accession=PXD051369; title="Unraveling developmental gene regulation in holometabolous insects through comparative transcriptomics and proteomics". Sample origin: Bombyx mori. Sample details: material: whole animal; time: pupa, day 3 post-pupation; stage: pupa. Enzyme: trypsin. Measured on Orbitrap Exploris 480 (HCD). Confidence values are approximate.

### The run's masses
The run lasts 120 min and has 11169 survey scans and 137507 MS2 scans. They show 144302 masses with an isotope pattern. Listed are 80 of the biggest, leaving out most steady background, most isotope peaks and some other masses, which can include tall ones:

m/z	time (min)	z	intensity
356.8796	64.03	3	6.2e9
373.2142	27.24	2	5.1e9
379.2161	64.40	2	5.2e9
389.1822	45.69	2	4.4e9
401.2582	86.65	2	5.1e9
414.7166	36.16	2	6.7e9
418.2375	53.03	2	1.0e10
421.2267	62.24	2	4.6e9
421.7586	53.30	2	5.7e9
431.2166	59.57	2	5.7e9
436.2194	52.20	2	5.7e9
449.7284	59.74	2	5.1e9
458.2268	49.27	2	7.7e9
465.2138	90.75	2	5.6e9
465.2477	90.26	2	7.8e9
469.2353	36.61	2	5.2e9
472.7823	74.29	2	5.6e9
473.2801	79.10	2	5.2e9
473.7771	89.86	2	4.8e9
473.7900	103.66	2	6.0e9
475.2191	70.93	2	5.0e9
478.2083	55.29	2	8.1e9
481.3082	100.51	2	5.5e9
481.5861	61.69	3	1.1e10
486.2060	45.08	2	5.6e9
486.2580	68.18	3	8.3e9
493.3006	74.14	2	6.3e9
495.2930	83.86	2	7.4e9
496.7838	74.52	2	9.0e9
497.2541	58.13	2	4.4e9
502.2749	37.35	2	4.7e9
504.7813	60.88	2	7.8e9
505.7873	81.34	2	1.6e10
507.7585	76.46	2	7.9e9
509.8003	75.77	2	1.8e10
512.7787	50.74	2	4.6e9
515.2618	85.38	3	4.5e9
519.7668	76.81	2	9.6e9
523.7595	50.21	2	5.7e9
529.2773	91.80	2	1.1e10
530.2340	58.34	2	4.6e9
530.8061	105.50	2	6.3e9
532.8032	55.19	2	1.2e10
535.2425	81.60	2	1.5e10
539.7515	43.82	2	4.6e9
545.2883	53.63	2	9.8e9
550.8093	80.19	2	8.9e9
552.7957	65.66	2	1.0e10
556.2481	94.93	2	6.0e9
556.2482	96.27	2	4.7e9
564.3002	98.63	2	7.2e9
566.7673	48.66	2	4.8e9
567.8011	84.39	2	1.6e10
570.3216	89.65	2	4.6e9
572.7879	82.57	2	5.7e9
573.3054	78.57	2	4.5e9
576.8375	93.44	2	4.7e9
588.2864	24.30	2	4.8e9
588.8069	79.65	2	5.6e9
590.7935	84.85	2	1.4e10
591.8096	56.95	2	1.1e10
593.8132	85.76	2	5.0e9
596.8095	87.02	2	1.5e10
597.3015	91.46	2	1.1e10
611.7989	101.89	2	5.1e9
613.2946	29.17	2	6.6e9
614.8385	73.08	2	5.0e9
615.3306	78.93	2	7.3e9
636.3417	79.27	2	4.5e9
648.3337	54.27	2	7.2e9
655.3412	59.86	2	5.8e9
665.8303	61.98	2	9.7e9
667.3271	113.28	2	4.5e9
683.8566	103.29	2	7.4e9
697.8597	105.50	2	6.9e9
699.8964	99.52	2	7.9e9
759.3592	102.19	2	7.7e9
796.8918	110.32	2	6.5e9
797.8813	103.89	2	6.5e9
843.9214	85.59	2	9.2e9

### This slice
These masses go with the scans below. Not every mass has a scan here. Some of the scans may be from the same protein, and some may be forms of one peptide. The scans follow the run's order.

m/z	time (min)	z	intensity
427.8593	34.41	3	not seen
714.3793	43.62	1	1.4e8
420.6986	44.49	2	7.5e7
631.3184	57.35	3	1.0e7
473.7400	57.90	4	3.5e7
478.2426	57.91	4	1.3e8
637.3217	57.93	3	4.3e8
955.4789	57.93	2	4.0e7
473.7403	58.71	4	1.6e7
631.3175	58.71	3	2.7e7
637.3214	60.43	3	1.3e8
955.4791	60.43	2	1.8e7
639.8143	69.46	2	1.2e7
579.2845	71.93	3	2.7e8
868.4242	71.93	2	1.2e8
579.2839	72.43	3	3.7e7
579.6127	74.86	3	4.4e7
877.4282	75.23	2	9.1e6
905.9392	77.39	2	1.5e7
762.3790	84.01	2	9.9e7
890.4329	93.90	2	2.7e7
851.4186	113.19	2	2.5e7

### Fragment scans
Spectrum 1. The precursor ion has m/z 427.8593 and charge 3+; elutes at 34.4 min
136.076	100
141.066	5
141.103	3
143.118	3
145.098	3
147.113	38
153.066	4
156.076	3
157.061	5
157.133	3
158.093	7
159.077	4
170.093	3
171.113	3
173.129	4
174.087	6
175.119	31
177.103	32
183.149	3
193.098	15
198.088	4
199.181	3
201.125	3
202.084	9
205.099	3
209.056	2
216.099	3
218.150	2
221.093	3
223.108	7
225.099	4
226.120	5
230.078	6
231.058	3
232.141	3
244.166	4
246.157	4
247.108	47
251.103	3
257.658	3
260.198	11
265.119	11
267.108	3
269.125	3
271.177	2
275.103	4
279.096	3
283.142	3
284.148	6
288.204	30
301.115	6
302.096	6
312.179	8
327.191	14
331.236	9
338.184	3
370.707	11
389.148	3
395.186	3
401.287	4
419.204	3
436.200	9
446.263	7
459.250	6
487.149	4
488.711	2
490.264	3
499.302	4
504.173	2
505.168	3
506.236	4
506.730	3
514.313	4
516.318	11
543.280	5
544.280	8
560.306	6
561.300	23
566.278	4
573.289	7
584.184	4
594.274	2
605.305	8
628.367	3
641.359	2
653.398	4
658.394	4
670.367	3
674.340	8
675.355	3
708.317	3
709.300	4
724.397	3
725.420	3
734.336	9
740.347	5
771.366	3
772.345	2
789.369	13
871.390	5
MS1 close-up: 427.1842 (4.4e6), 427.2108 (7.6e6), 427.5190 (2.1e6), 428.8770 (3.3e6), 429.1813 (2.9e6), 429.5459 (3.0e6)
Interpretation: NSAGYDTNFHR
Certainty: near certain
Alternatives: none in contention
Assignments: immonium Y 136.076; y1-NH3 158.093; a2 174.087; y1 175.119; int(SAG-H2O) 198.088; b2 202.084; int(SAG) 216.099; y2 312.179; y6++ 395.186; y3 459.250; y4 573.289; y5 674.340; y6-H2O 771.366; y6-NH3 772.345; y6 789.369

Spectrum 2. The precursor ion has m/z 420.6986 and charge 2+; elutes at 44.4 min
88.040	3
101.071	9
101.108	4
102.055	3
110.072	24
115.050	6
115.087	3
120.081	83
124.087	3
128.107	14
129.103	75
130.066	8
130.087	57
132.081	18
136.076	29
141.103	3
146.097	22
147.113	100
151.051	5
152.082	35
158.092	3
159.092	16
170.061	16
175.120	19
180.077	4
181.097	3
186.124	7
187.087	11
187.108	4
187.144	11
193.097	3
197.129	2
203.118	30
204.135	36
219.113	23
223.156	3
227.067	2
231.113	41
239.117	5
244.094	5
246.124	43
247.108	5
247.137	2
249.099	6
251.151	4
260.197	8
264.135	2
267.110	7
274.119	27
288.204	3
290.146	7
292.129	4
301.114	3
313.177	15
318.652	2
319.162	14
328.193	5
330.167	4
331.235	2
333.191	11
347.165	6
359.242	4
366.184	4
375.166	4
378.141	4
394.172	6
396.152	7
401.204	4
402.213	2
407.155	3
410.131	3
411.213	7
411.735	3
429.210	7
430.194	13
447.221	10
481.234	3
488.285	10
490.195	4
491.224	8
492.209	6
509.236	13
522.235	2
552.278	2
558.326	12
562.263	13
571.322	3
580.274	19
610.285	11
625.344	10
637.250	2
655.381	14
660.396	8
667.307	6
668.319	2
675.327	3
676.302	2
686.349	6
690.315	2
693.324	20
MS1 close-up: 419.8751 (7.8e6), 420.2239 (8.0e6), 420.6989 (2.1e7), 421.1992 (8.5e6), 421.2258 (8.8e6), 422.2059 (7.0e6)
Interpretation: none found

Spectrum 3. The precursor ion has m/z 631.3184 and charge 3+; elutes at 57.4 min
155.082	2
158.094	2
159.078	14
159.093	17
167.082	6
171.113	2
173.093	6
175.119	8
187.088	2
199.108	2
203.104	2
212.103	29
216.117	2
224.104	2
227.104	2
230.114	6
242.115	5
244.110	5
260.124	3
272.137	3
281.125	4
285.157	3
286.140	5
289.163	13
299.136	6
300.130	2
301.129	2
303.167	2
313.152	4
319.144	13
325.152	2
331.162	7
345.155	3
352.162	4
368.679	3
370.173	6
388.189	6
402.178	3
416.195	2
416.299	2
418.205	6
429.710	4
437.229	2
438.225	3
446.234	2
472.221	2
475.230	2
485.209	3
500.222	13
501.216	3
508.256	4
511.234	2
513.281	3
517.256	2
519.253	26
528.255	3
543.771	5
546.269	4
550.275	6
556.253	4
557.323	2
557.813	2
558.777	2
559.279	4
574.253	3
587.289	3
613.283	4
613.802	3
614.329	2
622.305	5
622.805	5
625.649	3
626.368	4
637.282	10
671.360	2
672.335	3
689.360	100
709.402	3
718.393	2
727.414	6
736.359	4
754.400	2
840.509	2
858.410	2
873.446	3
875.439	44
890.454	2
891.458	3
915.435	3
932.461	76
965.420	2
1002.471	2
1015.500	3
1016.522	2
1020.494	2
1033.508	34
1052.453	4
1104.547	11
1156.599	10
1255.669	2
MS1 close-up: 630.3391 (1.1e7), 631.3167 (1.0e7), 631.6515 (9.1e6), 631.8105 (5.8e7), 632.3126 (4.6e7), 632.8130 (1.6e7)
Interpretation: RDGLALTLSNDVHGND[-18.0106]GR
Certainty: long shot
Alternatives: none in contention
Assignments: y1-NH3 158.094; y1 175.119; b2 272.137; y6++ 319.144; y7++ 368.679; y5 500.222; b5 513.281; p-NH3+++ 625.649; b6 626.368; y6 637.282; b7-H2O 709.402; b7 727.414; y9 965.420; y10 1052.453; b11 1156.599; b12 1255.669

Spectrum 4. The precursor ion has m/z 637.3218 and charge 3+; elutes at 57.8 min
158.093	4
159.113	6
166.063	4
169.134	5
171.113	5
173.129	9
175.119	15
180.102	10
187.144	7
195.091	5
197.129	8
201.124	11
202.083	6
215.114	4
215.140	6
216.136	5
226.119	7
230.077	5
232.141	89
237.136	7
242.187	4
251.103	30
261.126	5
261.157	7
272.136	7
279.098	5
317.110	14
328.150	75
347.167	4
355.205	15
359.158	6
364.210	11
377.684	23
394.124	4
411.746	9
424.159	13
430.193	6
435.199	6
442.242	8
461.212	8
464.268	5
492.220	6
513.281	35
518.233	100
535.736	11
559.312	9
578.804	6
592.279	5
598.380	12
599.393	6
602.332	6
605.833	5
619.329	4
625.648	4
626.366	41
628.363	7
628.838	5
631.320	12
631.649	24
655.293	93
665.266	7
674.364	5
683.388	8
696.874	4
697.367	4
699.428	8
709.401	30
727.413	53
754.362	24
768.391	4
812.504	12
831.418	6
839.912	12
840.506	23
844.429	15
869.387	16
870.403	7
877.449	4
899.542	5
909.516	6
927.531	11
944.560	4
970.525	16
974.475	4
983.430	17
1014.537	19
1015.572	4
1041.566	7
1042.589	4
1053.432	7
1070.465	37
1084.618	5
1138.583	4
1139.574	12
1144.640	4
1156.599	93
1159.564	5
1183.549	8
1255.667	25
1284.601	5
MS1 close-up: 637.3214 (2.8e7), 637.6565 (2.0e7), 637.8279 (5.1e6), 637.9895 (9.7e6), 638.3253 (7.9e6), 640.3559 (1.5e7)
Interpretation: RDGLALTLSNDVHGNDGR
Certainty: near certain
Alternatives: none in contention
Assignments: y1-NH3 158.093; int(GL) 171.113; int(LS-CO) 173.129; y1 175.119; int(LT-CO) 187.144; int(LT-H2O) 197.129; int(LS) 201.124; int(SN) 202.083; y2-NH3 215.114; int(LT) 215.140; int(ND) 230.077; y2 232.141; int(VH) 237.136; b2 272.136; int(SND) 317.110; y6++ 328.150; y3 347.167; b7-H2O++ 355.205; b7++ 364.210; y7++ 377.684; b8-H2O++ 411.746; int(HGND) 424.159; int(LSND) 430.193; y8++ 435.199; b4 442.242; y4 461.212; b9++ 464.268; y9++ 492.220; b5 513.281; y5 518.233; y10++ 535.736; b11++ 578.804; y11++ 592.279; b12-H2O++ 619.329; b6 626.366; p-H2O+++ 631.320; p-NH3+++ 631.649; y6 655.293; b13++ 696.874; b7-H2O 709.401; b7 727.413; y7 754.362; b16++ 839.912; y8 869.387; b9-H2O 909.516; b9 927.531; y9 983.430; b10 1041.566; y10-NH3 1053.432; y10 1070.465; b11-H2O 1138.583; b11-NH3 1139.574; b11 1156.599; y11 1183.549; b12 1255.667; y12 1284.601

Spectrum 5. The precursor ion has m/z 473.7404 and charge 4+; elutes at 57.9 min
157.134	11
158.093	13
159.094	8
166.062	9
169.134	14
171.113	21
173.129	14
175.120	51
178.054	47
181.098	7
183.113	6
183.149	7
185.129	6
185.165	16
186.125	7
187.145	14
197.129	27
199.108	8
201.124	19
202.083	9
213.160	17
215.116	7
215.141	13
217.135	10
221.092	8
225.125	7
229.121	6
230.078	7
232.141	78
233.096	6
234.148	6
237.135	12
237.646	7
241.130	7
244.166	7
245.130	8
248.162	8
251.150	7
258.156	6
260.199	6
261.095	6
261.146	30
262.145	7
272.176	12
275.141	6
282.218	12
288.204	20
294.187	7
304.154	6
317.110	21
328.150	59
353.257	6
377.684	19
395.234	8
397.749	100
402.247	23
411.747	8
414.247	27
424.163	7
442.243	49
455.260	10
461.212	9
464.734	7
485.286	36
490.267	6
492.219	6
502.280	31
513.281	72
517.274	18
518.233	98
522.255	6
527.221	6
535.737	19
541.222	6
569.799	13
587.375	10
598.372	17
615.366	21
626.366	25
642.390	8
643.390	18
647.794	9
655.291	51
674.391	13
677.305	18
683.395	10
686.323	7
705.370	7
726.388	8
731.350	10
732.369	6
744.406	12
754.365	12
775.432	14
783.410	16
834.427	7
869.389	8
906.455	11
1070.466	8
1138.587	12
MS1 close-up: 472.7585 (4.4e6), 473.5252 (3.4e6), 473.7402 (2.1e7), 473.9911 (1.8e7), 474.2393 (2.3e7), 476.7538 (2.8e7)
Relative to scan 4, this peptide measures about 18.01 Da lighter. Recurring here: scan 4's y6, y6++, y7, y7++, y8, y9++, y10 and y10++. Moved by the same mass, divided by the ion's charge: scan 4's b9++ to 455.260, b11 to 1138.587, b11++ to 569.799.
Interpretation: RDGLALT[-18.0106]LSNDVHGNDGR
Certainty: very likely
Alternatives: none in contention
Assignments: y1-NH3 158.093; y1 175.120; y2-NH3 215.116; y2 232.141; int(SND) 317.110; y6++ 328.150; y7++ 377.684; b8++ 411.747; a4 414.247; b4 442.243; b9++ 455.260; y4 461.212; a5 485.286; y9++ 492.219; b5 513.281; y5 518.233; y10-NH3++ 527.221; y10++ 535.737; b11++ 569.799; a6 598.372; b6 626.366; y6 655.291; y7 754.365; y8 869.389; y10 1070.466; b11 1138.587

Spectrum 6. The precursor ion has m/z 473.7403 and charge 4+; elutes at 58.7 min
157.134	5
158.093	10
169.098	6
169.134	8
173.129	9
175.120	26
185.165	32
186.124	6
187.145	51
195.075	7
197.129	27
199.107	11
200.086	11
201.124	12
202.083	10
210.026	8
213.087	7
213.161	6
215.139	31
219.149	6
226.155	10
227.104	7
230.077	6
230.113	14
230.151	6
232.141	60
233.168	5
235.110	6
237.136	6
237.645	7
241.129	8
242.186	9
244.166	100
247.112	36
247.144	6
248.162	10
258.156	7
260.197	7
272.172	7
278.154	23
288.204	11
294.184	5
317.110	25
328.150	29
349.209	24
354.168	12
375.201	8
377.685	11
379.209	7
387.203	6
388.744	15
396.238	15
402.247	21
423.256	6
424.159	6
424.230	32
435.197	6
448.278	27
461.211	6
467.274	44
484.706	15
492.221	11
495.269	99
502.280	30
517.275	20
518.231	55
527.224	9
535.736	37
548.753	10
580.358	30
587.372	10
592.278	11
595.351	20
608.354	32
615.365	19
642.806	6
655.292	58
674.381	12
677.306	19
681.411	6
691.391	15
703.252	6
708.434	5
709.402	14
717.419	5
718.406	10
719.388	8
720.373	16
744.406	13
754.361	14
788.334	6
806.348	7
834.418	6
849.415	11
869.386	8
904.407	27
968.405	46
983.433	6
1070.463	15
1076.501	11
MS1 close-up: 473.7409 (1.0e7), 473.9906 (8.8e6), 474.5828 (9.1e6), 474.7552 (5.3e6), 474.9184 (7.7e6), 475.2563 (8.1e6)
The same precursor as scan 5. A modification may sit on another residue here, which would move the fragments between the two sites. Recurring here: scan 5's y6, y6++, y7, y7++, y8, y9++, y10 and y10++.
Interpretation: RD[-18.0106]GLALTLSNDVHGNDGR
Certainty: very likely
Alternatives: none in contention
Assignments: y1-NH3 158.093; y1 175.120; y2 232.141; int(SND) 317.110; y6++ 328.150; y7++ 377.685; a4 396.238; int(HGND) 424.159; b4 424.230; y8++ 435.197; y4 461.211; a5 467.274; y9++ 492.221; b5 495.269; y5 518.231; y10-NH3++ 527.224; y10++ 535.736; a6 580.358; y11++ 592.278; b6 608.354; y12++ 642.806; y6 655.292; b7-H2O 691.391; b7 709.402; y7 754.361; y8 869.386; y9 983.433; y10 1070.463

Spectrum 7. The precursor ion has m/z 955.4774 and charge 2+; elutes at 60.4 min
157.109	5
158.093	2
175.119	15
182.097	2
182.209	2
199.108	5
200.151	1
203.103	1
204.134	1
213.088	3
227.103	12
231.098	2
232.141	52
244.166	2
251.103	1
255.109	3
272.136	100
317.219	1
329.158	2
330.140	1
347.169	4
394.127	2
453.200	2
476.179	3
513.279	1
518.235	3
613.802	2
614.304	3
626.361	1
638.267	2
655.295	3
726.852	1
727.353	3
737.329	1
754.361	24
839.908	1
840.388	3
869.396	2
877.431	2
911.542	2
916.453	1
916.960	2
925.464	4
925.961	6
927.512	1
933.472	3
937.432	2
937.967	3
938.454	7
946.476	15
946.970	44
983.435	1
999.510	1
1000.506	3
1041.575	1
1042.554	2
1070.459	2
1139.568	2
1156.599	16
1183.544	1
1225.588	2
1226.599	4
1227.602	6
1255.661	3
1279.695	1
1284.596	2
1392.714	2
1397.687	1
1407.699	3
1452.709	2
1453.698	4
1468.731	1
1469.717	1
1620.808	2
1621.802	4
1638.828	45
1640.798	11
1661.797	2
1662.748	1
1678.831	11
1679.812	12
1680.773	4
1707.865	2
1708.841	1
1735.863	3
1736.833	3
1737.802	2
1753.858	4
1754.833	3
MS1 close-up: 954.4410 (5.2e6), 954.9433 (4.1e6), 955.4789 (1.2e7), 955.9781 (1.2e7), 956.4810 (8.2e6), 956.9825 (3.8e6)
The same neutral mass as scan 4, in a different charge state, but 3 min later. Recurring here: that scan's y5, y6, y7, y8, y9, y10, y11 and y12.
Interpretation: RDGLALTLSNDVHGNDGR
Certainty: near certain
Alternatives: none in contention
Assignments: y1-H2O 157.109; y1-NH3 158.093; y1 175.119; y2 232.141; b2-NH3 255.109; b2 272.136; b3 329.158; y3-NH3 330.140; y3 347.169; b5 513.279; y5 518.235; b6 626.361; y6-NH3 638.267; y6 655.295; y7-NH3 737.329; y7 754.361; b16++ 839.908; y8 869.396; y17++ 877.431; b9 927.512; p-H2O++ 946.476; p-NH3++ 946.970; y9 983.435; b10 1041.575; y10 1070.459; b11-NH3 1139.568; b11 1156.599; y11 1183.544; b12 1255.661; y12 1284.596; b13 1392.714; y13 1397.687; y14 1468.731; y16-H2O 1620.808; y16-NH3 1621.802; y16 1638.828; b16-NH3 1661.797; b16 1678.831; b17 1735.863; y17-NH3 1736.833; y17 1753.858

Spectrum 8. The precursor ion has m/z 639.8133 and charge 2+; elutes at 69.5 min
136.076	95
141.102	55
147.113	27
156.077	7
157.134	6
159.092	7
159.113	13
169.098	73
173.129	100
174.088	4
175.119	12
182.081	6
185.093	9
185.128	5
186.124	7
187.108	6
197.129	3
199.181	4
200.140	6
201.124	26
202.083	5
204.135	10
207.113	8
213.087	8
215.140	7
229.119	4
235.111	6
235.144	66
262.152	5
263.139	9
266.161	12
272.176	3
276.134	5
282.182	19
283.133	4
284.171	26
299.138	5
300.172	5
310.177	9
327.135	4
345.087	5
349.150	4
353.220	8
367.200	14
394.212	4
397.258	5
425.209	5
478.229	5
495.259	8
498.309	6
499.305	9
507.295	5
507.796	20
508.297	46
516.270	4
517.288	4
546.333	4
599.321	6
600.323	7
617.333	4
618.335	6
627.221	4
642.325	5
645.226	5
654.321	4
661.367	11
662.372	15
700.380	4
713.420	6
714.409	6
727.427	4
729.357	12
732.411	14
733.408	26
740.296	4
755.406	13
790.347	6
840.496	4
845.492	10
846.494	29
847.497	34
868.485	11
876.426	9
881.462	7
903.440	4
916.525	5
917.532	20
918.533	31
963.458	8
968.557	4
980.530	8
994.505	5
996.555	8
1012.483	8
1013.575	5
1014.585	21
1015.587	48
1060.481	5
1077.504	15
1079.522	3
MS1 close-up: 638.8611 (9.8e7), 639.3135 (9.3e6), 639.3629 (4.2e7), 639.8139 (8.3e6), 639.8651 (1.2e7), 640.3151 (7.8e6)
Interpretation: TVNSFSFQYGK selected as M+1
Certainty: near certain
Alternatives: none in contention
Assignments: immonium Y 136.076; y1 147.113; a2 173.129; y2-H2O 186.124; y2-NH3 187.108; b2 201.124; y2 204.135; int(NSF) 349.150; y3 367.200; y4-NH3 478.229; y4 495.259; y5 642.325; y6 729.357; y7 876.426; y8 963.458; y9-NH3 1060.481; y9 1077.504

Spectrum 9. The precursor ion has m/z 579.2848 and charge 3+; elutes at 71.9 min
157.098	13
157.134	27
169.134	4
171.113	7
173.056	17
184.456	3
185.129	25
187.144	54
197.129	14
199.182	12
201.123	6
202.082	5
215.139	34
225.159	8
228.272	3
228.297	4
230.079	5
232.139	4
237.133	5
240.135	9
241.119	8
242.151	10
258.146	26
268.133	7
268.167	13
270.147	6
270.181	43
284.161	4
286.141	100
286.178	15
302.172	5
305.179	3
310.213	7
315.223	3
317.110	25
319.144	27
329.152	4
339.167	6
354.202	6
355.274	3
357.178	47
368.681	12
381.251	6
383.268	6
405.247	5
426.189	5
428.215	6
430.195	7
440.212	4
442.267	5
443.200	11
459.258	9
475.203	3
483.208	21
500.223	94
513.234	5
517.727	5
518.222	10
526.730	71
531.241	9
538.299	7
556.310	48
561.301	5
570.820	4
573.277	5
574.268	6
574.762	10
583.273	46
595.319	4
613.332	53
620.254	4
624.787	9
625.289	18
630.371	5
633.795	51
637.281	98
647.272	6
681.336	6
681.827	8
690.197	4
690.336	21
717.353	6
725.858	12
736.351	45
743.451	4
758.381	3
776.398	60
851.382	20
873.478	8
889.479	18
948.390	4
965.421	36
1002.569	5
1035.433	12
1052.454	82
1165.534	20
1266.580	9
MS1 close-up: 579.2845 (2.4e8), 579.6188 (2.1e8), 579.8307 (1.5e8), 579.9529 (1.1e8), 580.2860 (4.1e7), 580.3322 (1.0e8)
Compared with scan 5, this peptide measures about 156.10 Da lighter. Shared peaks include that scan's y2. Shifted by that mass: scan 5's b4 to 286.141 (b3 here), b5 to 357.178 (b4 here).
Interpretation: DGLALTLSNDVHGND[-18.0106]GR
Certainty: very likely
Alternatives: none in contention
Assignments: int(LA-CO) 157.134; int(GL) 171.113; b2 173.056; int(LA) 185.129; int(LT-CO) 187.144; int(LT-H2O) 197.129; int(LS) 201.123; int(SN) 202.082; int(LT) 215.139; int(ND) 230.079; y2 232.139; int(GLA) 242.151; a3 258.146; b3-H2O 268.133; int(ALT-H2O) 268.167; int(TLS-H2O) 284.161; b3 286.141; int(ALT) 286.178; int(TLS) 302.172; int(SND) 317.110; y6++ 319.144; b4-H2O 339.167; b4 357.178; y7++ 368.681; y8++ 426.189; int(LSND) 430.195; y4 443.200; y9++ 483.208; y5 500.223; y10-H2O++ 517.727; y10-NH3++ 518.222; y10++ 526.730; p-H2O+++ 573.277; y11-H2O++ 574.268; y11-NH3++ 574.762; y11++ 583.273; y6-NH3 620.254; y12-H2O++ 624.787; y12-NH3++ 625.289; y12++ 633.795; y6 637.281; y13-H2O++ 681.336; y13-NH3++ 681.827; y13++ 690.336; y14++ 725.858; y7 736.351; y8 851.382; y9-NH3 948.390; y9 965.421; y10-NH3 1035.433; y10 1052.454; y11 1165.534; y12 1266.580

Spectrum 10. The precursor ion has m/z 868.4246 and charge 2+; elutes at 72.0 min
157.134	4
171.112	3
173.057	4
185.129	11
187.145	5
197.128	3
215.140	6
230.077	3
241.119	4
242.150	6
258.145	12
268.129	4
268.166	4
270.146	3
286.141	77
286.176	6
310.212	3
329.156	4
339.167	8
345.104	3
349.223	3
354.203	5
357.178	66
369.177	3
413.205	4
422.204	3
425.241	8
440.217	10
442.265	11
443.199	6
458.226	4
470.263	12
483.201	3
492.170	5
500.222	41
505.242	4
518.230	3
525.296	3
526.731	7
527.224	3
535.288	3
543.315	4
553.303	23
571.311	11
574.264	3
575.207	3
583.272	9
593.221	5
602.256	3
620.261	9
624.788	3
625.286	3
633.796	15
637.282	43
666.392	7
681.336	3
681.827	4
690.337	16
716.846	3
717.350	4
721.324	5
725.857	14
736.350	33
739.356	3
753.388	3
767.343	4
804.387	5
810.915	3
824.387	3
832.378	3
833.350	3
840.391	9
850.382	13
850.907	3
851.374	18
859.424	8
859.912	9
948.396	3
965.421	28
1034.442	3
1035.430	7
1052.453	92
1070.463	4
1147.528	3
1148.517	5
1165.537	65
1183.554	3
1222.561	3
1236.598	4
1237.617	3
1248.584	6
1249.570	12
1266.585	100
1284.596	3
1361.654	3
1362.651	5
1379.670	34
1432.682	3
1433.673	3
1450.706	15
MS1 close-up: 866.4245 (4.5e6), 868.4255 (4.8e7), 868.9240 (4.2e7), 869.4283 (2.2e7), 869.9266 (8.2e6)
Same neutral mass and time as scan 9, whose y10, y10++, y11, y11++, y12, y12++, y13++ and y14++ recur. So this is probably the same peptide, although on its own this scan gives no match.
Interpretation: unidentified

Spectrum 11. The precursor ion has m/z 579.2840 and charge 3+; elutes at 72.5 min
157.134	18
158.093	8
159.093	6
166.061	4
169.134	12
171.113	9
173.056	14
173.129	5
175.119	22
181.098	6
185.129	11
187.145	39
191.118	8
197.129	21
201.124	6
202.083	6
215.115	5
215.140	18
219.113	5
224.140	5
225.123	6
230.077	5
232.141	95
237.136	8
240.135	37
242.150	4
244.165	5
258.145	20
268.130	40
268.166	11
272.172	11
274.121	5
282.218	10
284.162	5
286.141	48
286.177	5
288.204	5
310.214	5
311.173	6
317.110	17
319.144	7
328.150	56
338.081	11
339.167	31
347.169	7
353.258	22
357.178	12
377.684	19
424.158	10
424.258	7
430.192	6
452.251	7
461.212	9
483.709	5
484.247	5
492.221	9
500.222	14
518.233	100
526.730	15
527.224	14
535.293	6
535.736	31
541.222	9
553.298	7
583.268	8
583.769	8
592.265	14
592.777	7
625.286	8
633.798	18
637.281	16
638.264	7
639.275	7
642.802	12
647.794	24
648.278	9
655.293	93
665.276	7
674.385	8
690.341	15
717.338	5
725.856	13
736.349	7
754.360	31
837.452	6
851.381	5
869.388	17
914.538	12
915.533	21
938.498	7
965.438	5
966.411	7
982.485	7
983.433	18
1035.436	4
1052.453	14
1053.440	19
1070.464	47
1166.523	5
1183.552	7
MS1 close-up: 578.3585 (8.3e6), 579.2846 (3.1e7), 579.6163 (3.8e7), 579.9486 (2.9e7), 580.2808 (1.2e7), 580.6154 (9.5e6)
Same precursor as scan 9. A modification may sit on another residue here, which would move the fragments between the two sites. Recurring here: that scan's b2, b3, b4, y2, y12++, y13++ and y14++.
Interpretation: DGLALT[-18.0106]LSNDVHGNDGR
Certainty: very likely
Alternatives: none in contention
Assignments: int(LA-CO) 157.134; y1-NH3 158.093; int(LT[-18.0106]-CO) 169.134; int(GL) 171.113; b2 173.056; int(LS-CO) 173.129; y1 175.119; int(LA) 185.129; int(LT[-18.0106]) 197.129; int(LS) 201.124; int(SN) 202.083; y2-NH3 215.115; int(ND) 230.077; y2 232.141; int(VH) 237.136; int(GLA) 242.150; a3 258.145; b3-H2O 268.130; int(ALT[-18.0106]) 268.166; int(T[-18.0106]LS) 284.162; b3 286.141; int(LT[-18.0106]L) 310.214; int(SND) 317.110; y6-H2O++ 319.144; y6++ 328.150; b4-H2O 339.167; y3 347.169; b4 357.178; y7++ 377.684; int(HGND) 424.158; int(LSND) 430.192; b5-H2O 452.251; y4 461.212; y9-NH3++ 483.709; y9++ 492.221; y5-H2O 500.222; y5 518.233; y10-H2O++ 526.730; y10-NH3++ 527.224; b6-H2O 535.293; y10++ 535.736; b6 553.298; y11-H2O++ 583.268; y11-NH3++ 583.769; y12-NH3++ 625.286; y12++ 633.798; y6-H2O 637.281; y6-NH3 638.264; y6 655.293; y13++ 690.341; y14-NH3++ 717.338; y14++ 725.856; y7-H2O 736.349; y7 754.360; y8-H2O 851.381; y8 869.388; y9-NH3 966.411; b10 982.485; y9 983.433; y10-H2O 1052.453; y10-NH3 1053.440; y10 1070.464; y11-NH3 1166.523; y11 1183.552

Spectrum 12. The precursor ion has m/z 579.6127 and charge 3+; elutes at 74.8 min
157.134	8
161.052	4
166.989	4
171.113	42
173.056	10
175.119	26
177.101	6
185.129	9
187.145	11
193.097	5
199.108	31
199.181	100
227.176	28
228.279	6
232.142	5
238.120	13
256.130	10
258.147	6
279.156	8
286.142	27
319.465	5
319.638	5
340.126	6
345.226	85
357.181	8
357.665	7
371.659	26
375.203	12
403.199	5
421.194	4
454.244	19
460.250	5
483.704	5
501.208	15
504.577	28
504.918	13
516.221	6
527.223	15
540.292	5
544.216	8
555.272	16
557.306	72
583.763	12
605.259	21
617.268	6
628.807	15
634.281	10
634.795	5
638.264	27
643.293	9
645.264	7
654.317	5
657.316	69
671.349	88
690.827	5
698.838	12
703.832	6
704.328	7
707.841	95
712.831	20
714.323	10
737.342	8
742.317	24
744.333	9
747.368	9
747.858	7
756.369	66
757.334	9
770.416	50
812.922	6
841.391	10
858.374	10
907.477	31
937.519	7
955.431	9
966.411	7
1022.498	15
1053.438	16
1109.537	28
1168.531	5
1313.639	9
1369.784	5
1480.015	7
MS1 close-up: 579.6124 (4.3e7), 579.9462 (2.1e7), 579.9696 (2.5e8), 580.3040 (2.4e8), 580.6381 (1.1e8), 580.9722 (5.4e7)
Interpretation: DGLALTLSNDVHGN[-17.0265]DGR
Certainty: toss-up
Alternatives: none in contention
Assignments: b2 173.056; y1 175.119; y2 232.142; a3 258.147; b3 286.142; y6++ 319.638; b4 357.181; y9++ 483.704; y5 501.208; y10++ 527.223; y11++ 583.763; y12++ 634.281; y6 638.264; y13++ 690.827; y7 737.342; b15-H2O++ 744.333; y9 966.411; y10 1053.438

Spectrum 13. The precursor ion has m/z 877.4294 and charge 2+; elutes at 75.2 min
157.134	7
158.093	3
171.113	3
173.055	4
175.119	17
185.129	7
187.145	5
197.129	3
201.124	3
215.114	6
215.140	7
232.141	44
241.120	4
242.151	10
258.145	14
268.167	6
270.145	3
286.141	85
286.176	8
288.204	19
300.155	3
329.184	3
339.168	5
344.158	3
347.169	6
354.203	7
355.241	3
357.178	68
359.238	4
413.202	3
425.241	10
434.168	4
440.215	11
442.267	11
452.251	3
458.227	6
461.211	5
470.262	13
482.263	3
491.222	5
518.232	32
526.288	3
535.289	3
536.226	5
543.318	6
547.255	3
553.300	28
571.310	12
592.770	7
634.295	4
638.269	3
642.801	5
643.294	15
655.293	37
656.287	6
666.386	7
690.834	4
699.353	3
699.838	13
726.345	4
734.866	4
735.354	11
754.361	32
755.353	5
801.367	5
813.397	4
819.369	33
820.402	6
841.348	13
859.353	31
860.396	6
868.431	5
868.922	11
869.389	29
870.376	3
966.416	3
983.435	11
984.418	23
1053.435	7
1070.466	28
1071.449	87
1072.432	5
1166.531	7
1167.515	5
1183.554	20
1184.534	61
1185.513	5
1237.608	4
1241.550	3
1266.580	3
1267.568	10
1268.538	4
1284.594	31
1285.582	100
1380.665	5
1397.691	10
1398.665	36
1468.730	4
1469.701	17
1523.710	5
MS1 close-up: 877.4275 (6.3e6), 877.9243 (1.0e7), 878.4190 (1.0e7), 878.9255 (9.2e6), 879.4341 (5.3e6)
Against scan 9, the neutral mass is about 18.01 Da heavier. The peaks in common include that scan's b2, b3, b4 and y2. Moved by the same mass: that scan's y4 to 461.211, y5 to 518.232, y6 to 655.293, y7 to 754.361, y8 to 869.389.
Interpretation: DGLALTLSNDVHGNDGR
Certainty: near certain
Alternatives: none in contention
Assignments: int(LA-CO) 157.134; y1-NH3 158.093; int(GL) 171.113; b2 173.055; y1 175.119; int(LA) 185.129; int(LT-CO) 187.145; int(LT-H2O) 197.129; int(LS) 201.124; y2-NH3 215.114; int(LT) 215.140; y2 232.141; int(GLA) 242.151; a3 258.145; int(ALT-H2O) 268.167; b3 286.141; int(ALT) 286.176; a4 329.184; b4-H2O 339.168; y3 347.169; b4 357.178; a5 442.267; b5-H2O 452.251; y4 461.211; b5 470.262; y5 518.232; a6 543.318; b6-H2O 553.300; b6 571.310; y12-NH3++ 634.295; y6-NH3 638.269; y12++ 642.801; y6 655.293; b7-H2O 666.386; y13-NH3++ 690.834; y14-NH3++ 726.345; y14++ 734.866; y7 754.361; p-H2O++ 868.431; p-NH3++ 868.922; y8 869.389; y9 983.435; y10-NH3 1053.435; y10 1070.466; y11-NH3 1166.531; y11 1183.554; y12-H2O 1266.580; y12-NH3 1267.568; y12 1284.594; y13-NH3 1380.665; y13 1397.691; y14 1468.730

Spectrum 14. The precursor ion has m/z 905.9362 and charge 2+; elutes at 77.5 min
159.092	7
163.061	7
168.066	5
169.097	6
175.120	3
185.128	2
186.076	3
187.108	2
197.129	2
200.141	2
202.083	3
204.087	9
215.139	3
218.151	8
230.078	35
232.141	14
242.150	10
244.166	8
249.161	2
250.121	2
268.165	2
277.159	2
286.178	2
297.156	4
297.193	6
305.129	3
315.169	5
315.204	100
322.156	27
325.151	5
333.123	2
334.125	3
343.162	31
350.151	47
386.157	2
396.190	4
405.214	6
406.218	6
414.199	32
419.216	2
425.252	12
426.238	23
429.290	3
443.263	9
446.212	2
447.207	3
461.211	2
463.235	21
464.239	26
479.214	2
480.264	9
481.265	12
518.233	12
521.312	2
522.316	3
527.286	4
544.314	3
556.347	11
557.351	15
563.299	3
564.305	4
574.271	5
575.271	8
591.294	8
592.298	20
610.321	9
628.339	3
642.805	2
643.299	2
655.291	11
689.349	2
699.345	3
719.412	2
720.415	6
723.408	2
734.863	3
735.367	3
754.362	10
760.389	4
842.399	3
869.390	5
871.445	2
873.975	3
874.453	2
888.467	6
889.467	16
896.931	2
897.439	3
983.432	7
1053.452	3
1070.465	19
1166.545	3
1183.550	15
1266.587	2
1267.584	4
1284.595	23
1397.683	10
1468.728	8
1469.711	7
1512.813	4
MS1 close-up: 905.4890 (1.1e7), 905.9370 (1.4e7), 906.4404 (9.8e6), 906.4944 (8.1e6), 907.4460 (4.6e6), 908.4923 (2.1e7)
Interpretation: [+57.0215]-DGLALTLSNDVHGNDGR
Certainty: long shot
Alternatives: D[+57.0215]GLALTLSNDVHGNDGR, long shot
Assignments for the leading candidate: y1 175.120; a2 202.083; b2 230.078; y2 232.141; int(GLA) 242.150; int(ALT-H2O) 268.165; int(ALT) 286.178; a3 315.169; b3-H2O 325.151; b3 343.162; b4-H2O 396.190; b4 414.199; y4 461.211; y5 518.233; b5 527.286; b6-H2O 610.321; y12++ 642.805; y6 655.291; y13++ 699.345; b7-H2O 723.408; y14++ 734.863; y14++ 13C 735.367; y7 754.362; y8 869.390; p-H2O++ 896.931; p-H2O++ 13C 897.439; y9 983.432; y10 1070.465; y11 1183.550; y12-H2O 1266.587; y12 1284.595; y13 1397.683; y14 1468.728

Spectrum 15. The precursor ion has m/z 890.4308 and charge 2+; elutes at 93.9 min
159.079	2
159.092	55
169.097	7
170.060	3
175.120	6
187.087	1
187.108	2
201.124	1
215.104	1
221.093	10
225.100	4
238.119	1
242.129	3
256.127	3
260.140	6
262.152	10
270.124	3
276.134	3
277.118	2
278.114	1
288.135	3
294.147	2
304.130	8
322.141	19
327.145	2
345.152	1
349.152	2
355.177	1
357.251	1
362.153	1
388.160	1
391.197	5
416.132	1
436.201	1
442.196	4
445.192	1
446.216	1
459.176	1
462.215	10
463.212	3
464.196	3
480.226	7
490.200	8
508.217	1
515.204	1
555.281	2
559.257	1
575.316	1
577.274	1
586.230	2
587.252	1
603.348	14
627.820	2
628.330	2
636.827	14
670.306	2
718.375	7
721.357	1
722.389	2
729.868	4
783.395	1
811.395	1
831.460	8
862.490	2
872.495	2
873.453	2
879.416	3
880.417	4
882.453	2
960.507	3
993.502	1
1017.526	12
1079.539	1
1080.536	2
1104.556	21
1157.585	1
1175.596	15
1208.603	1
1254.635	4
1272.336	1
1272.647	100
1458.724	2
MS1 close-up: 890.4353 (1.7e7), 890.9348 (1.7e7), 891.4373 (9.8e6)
Interpretation: YGTWPASGEIDLVESR
Certainty: near certain
Alternatives: none in contention
Assignments: immonium W 159.092; int(PA) 169.097; y1 175.120; b2 221.093; int(TW-CO) 260.140; y2 262.152; int(TW-H2O) 270.124; int(TW) 288.135; a3 294.147; b3-H2O 304.130; b3 322.141; int(WPA) 355.177; y3 391.197; int(PASGE) 442.196; a4 480.226; b4 508.217; int(PASGEI) 555.281; y5 603.348; y12-H2O++ 627.820; y12++ 636.827; y6 718.375; y13-NH3++ 721.357; y13++ 729.868; y7 831.460; y8 960.507; y9 1017.526; y10 1104.556; y11-H2O 1157.585; y11 1175.596; y12-H2O 1254.635; y12 1272.647; y13 1458.724

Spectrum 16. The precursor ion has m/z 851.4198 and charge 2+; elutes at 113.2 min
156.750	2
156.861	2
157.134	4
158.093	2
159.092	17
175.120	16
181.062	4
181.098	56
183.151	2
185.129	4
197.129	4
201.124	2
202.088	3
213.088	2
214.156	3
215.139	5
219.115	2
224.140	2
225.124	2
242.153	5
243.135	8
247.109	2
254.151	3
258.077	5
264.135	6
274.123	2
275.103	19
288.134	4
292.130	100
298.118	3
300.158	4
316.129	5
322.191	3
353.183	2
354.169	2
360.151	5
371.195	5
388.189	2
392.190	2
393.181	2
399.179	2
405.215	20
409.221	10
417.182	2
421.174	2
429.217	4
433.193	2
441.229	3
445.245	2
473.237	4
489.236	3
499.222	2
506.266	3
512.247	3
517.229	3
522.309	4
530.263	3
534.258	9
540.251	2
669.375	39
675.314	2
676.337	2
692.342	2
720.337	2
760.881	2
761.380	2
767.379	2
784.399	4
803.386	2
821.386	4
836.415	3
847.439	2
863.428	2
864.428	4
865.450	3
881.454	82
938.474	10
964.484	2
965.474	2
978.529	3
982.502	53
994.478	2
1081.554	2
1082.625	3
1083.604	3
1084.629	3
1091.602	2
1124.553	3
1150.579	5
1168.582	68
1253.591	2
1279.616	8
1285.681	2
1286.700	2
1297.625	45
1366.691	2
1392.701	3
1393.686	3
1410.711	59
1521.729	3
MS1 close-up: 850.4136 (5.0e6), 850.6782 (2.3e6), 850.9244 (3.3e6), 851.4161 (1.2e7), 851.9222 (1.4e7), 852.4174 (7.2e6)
Interpretation: YQLEWTPDFISFR
Certainty: near certain
Alternatives: none in contention
Assignments: y1-NH3 158.093; immonium W 159.092; y1 175.120; int(IS) 201.124; int(PD) 213.088; int(QL-CO) 214.156; int(LE-CO) 215.139; int(LE-H2O) 225.124; int(QL) 242.153; int(LE) 243.135; a2 264.135; b2-H2O 274.123; b2-NH3 275.103; int(WT) 288.134; b2 292.130; int(EW-H2O) 298.118; int(EW) 316.129; y2 322.191; int(QLE-H2O) 353.183; int(QLE) 371.195; b3-NH3 388.189; y3-NH3 392.190; b3 405.215; y3 409.221; int(LEW) 429.217; y7++ 441.229; int(PDFI) 473.237; a4 506.266; b4-NH3 517.229; y4 522.309; int(LEWT) 530.263; b4 534.258; y5 669.375; a5 692.342; b5 720.337; y12-H2O++ 760.881; y12-NH3++ 761.380; y6-NH3 767.379; y6 784.399; b6 821.386; y7-NH3 864.428; y7 881.454; y8-H2O 964.484; y8-NH3 965.474; y8 982.502; y9-H2O 1150.579; y9 1168.582; y10-H2O 1279.616; y10 1297.625; y11-H2O 1392.701; y11-NH3 1393.686; y11 1410.711; y12-NH3 1521.729

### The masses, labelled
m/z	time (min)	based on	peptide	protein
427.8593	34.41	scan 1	NSAGYDTNFHR	Beta-1,3-glucanase (C8C9T4)
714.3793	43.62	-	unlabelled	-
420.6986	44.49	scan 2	unlabelled	-
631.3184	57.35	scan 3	RDGLALTLSNDVHGND[-18.0106]GR (only a guess)	30K protein 2 (E5EVW2), if the peptide is right
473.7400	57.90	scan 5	RDGLALT[-18.0106]LSNDVHGNDGR	30K protein 2 (E5EVW2)
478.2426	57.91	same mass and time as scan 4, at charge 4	RDGLALTLSNDVHGNDGR	30K protein 2 (E5EVW2)
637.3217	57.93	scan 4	RDGLALTLSNDVHGNDGR	30K protein 2 (E5EVW2)
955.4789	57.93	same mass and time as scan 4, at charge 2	RDGLALTLSNDVHGNDGR	30K protein 2 (E5EVW2)
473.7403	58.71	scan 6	RD[-18.0106]GLALTLSNDVHGNDGR	30K protein 2 (E5EVW2)
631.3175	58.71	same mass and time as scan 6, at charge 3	RD[-18.0106]GLALTLSNDVHGNDGR	30K protein 2 (E5EVW2)
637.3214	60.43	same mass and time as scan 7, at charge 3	RDGLALTLSNDVHGNDGR	30K protein 2 (E5EVW2)
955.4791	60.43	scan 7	RDGLALTLSNDVHGNDGR	30K protein 2 (E5EVW2)
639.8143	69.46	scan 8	TVNSFSFQYGK selected as M+1	Beta-1,3-glucanase (C8C9T4)
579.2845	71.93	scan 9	DGLALTLSNDVHGND[-18.0106]GR	30K protein 2 (E5EVW2)
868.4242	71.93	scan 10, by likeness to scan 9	DGLALTLSNDVHGND[-18.0106]GR	30K protein 2 (E5EVW2)
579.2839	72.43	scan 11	DGLALT[-18.0106]LSNDVHGNDGR	30K protein 2 (E5EVW2)
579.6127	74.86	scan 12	DGLALTLSNDVHGN[-17.0265]DGR (only a guess)	30K protein 2 (E5EVW2), if the peptide is right
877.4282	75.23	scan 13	DGLALTLSNDVHGNDGR	30K protein 2 (E5EVW2)
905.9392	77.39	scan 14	[+57.0215]-DGLALTLSNDVHGNDGR (only a guess)	30K protein 2 (E5EVW2), if the peptide is right
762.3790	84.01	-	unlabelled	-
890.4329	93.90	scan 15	YGTWPASGEIDLVESR	Beta-1,3-glucanase (C8C9T4)
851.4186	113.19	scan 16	YQLEWTPDFISFR	Beta-1,3-glucanase (C8C9T4)

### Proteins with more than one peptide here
- Scans 1, 8, 15 and 16: 4 peptides of Beta-1,3-glucanase (100307005, C8C9T4). These scans cover residues 144-154, 180-195 and 236-259 of its 375 residues.
- Scans 4, 5, 6, 7, 9, 11 and 13: 2 peptides of 30K protein 2 (101735447, E5EVW2). These scans cover residues 113-130 of its 256 residues. Scans 3, 12 and 14 may belong here too.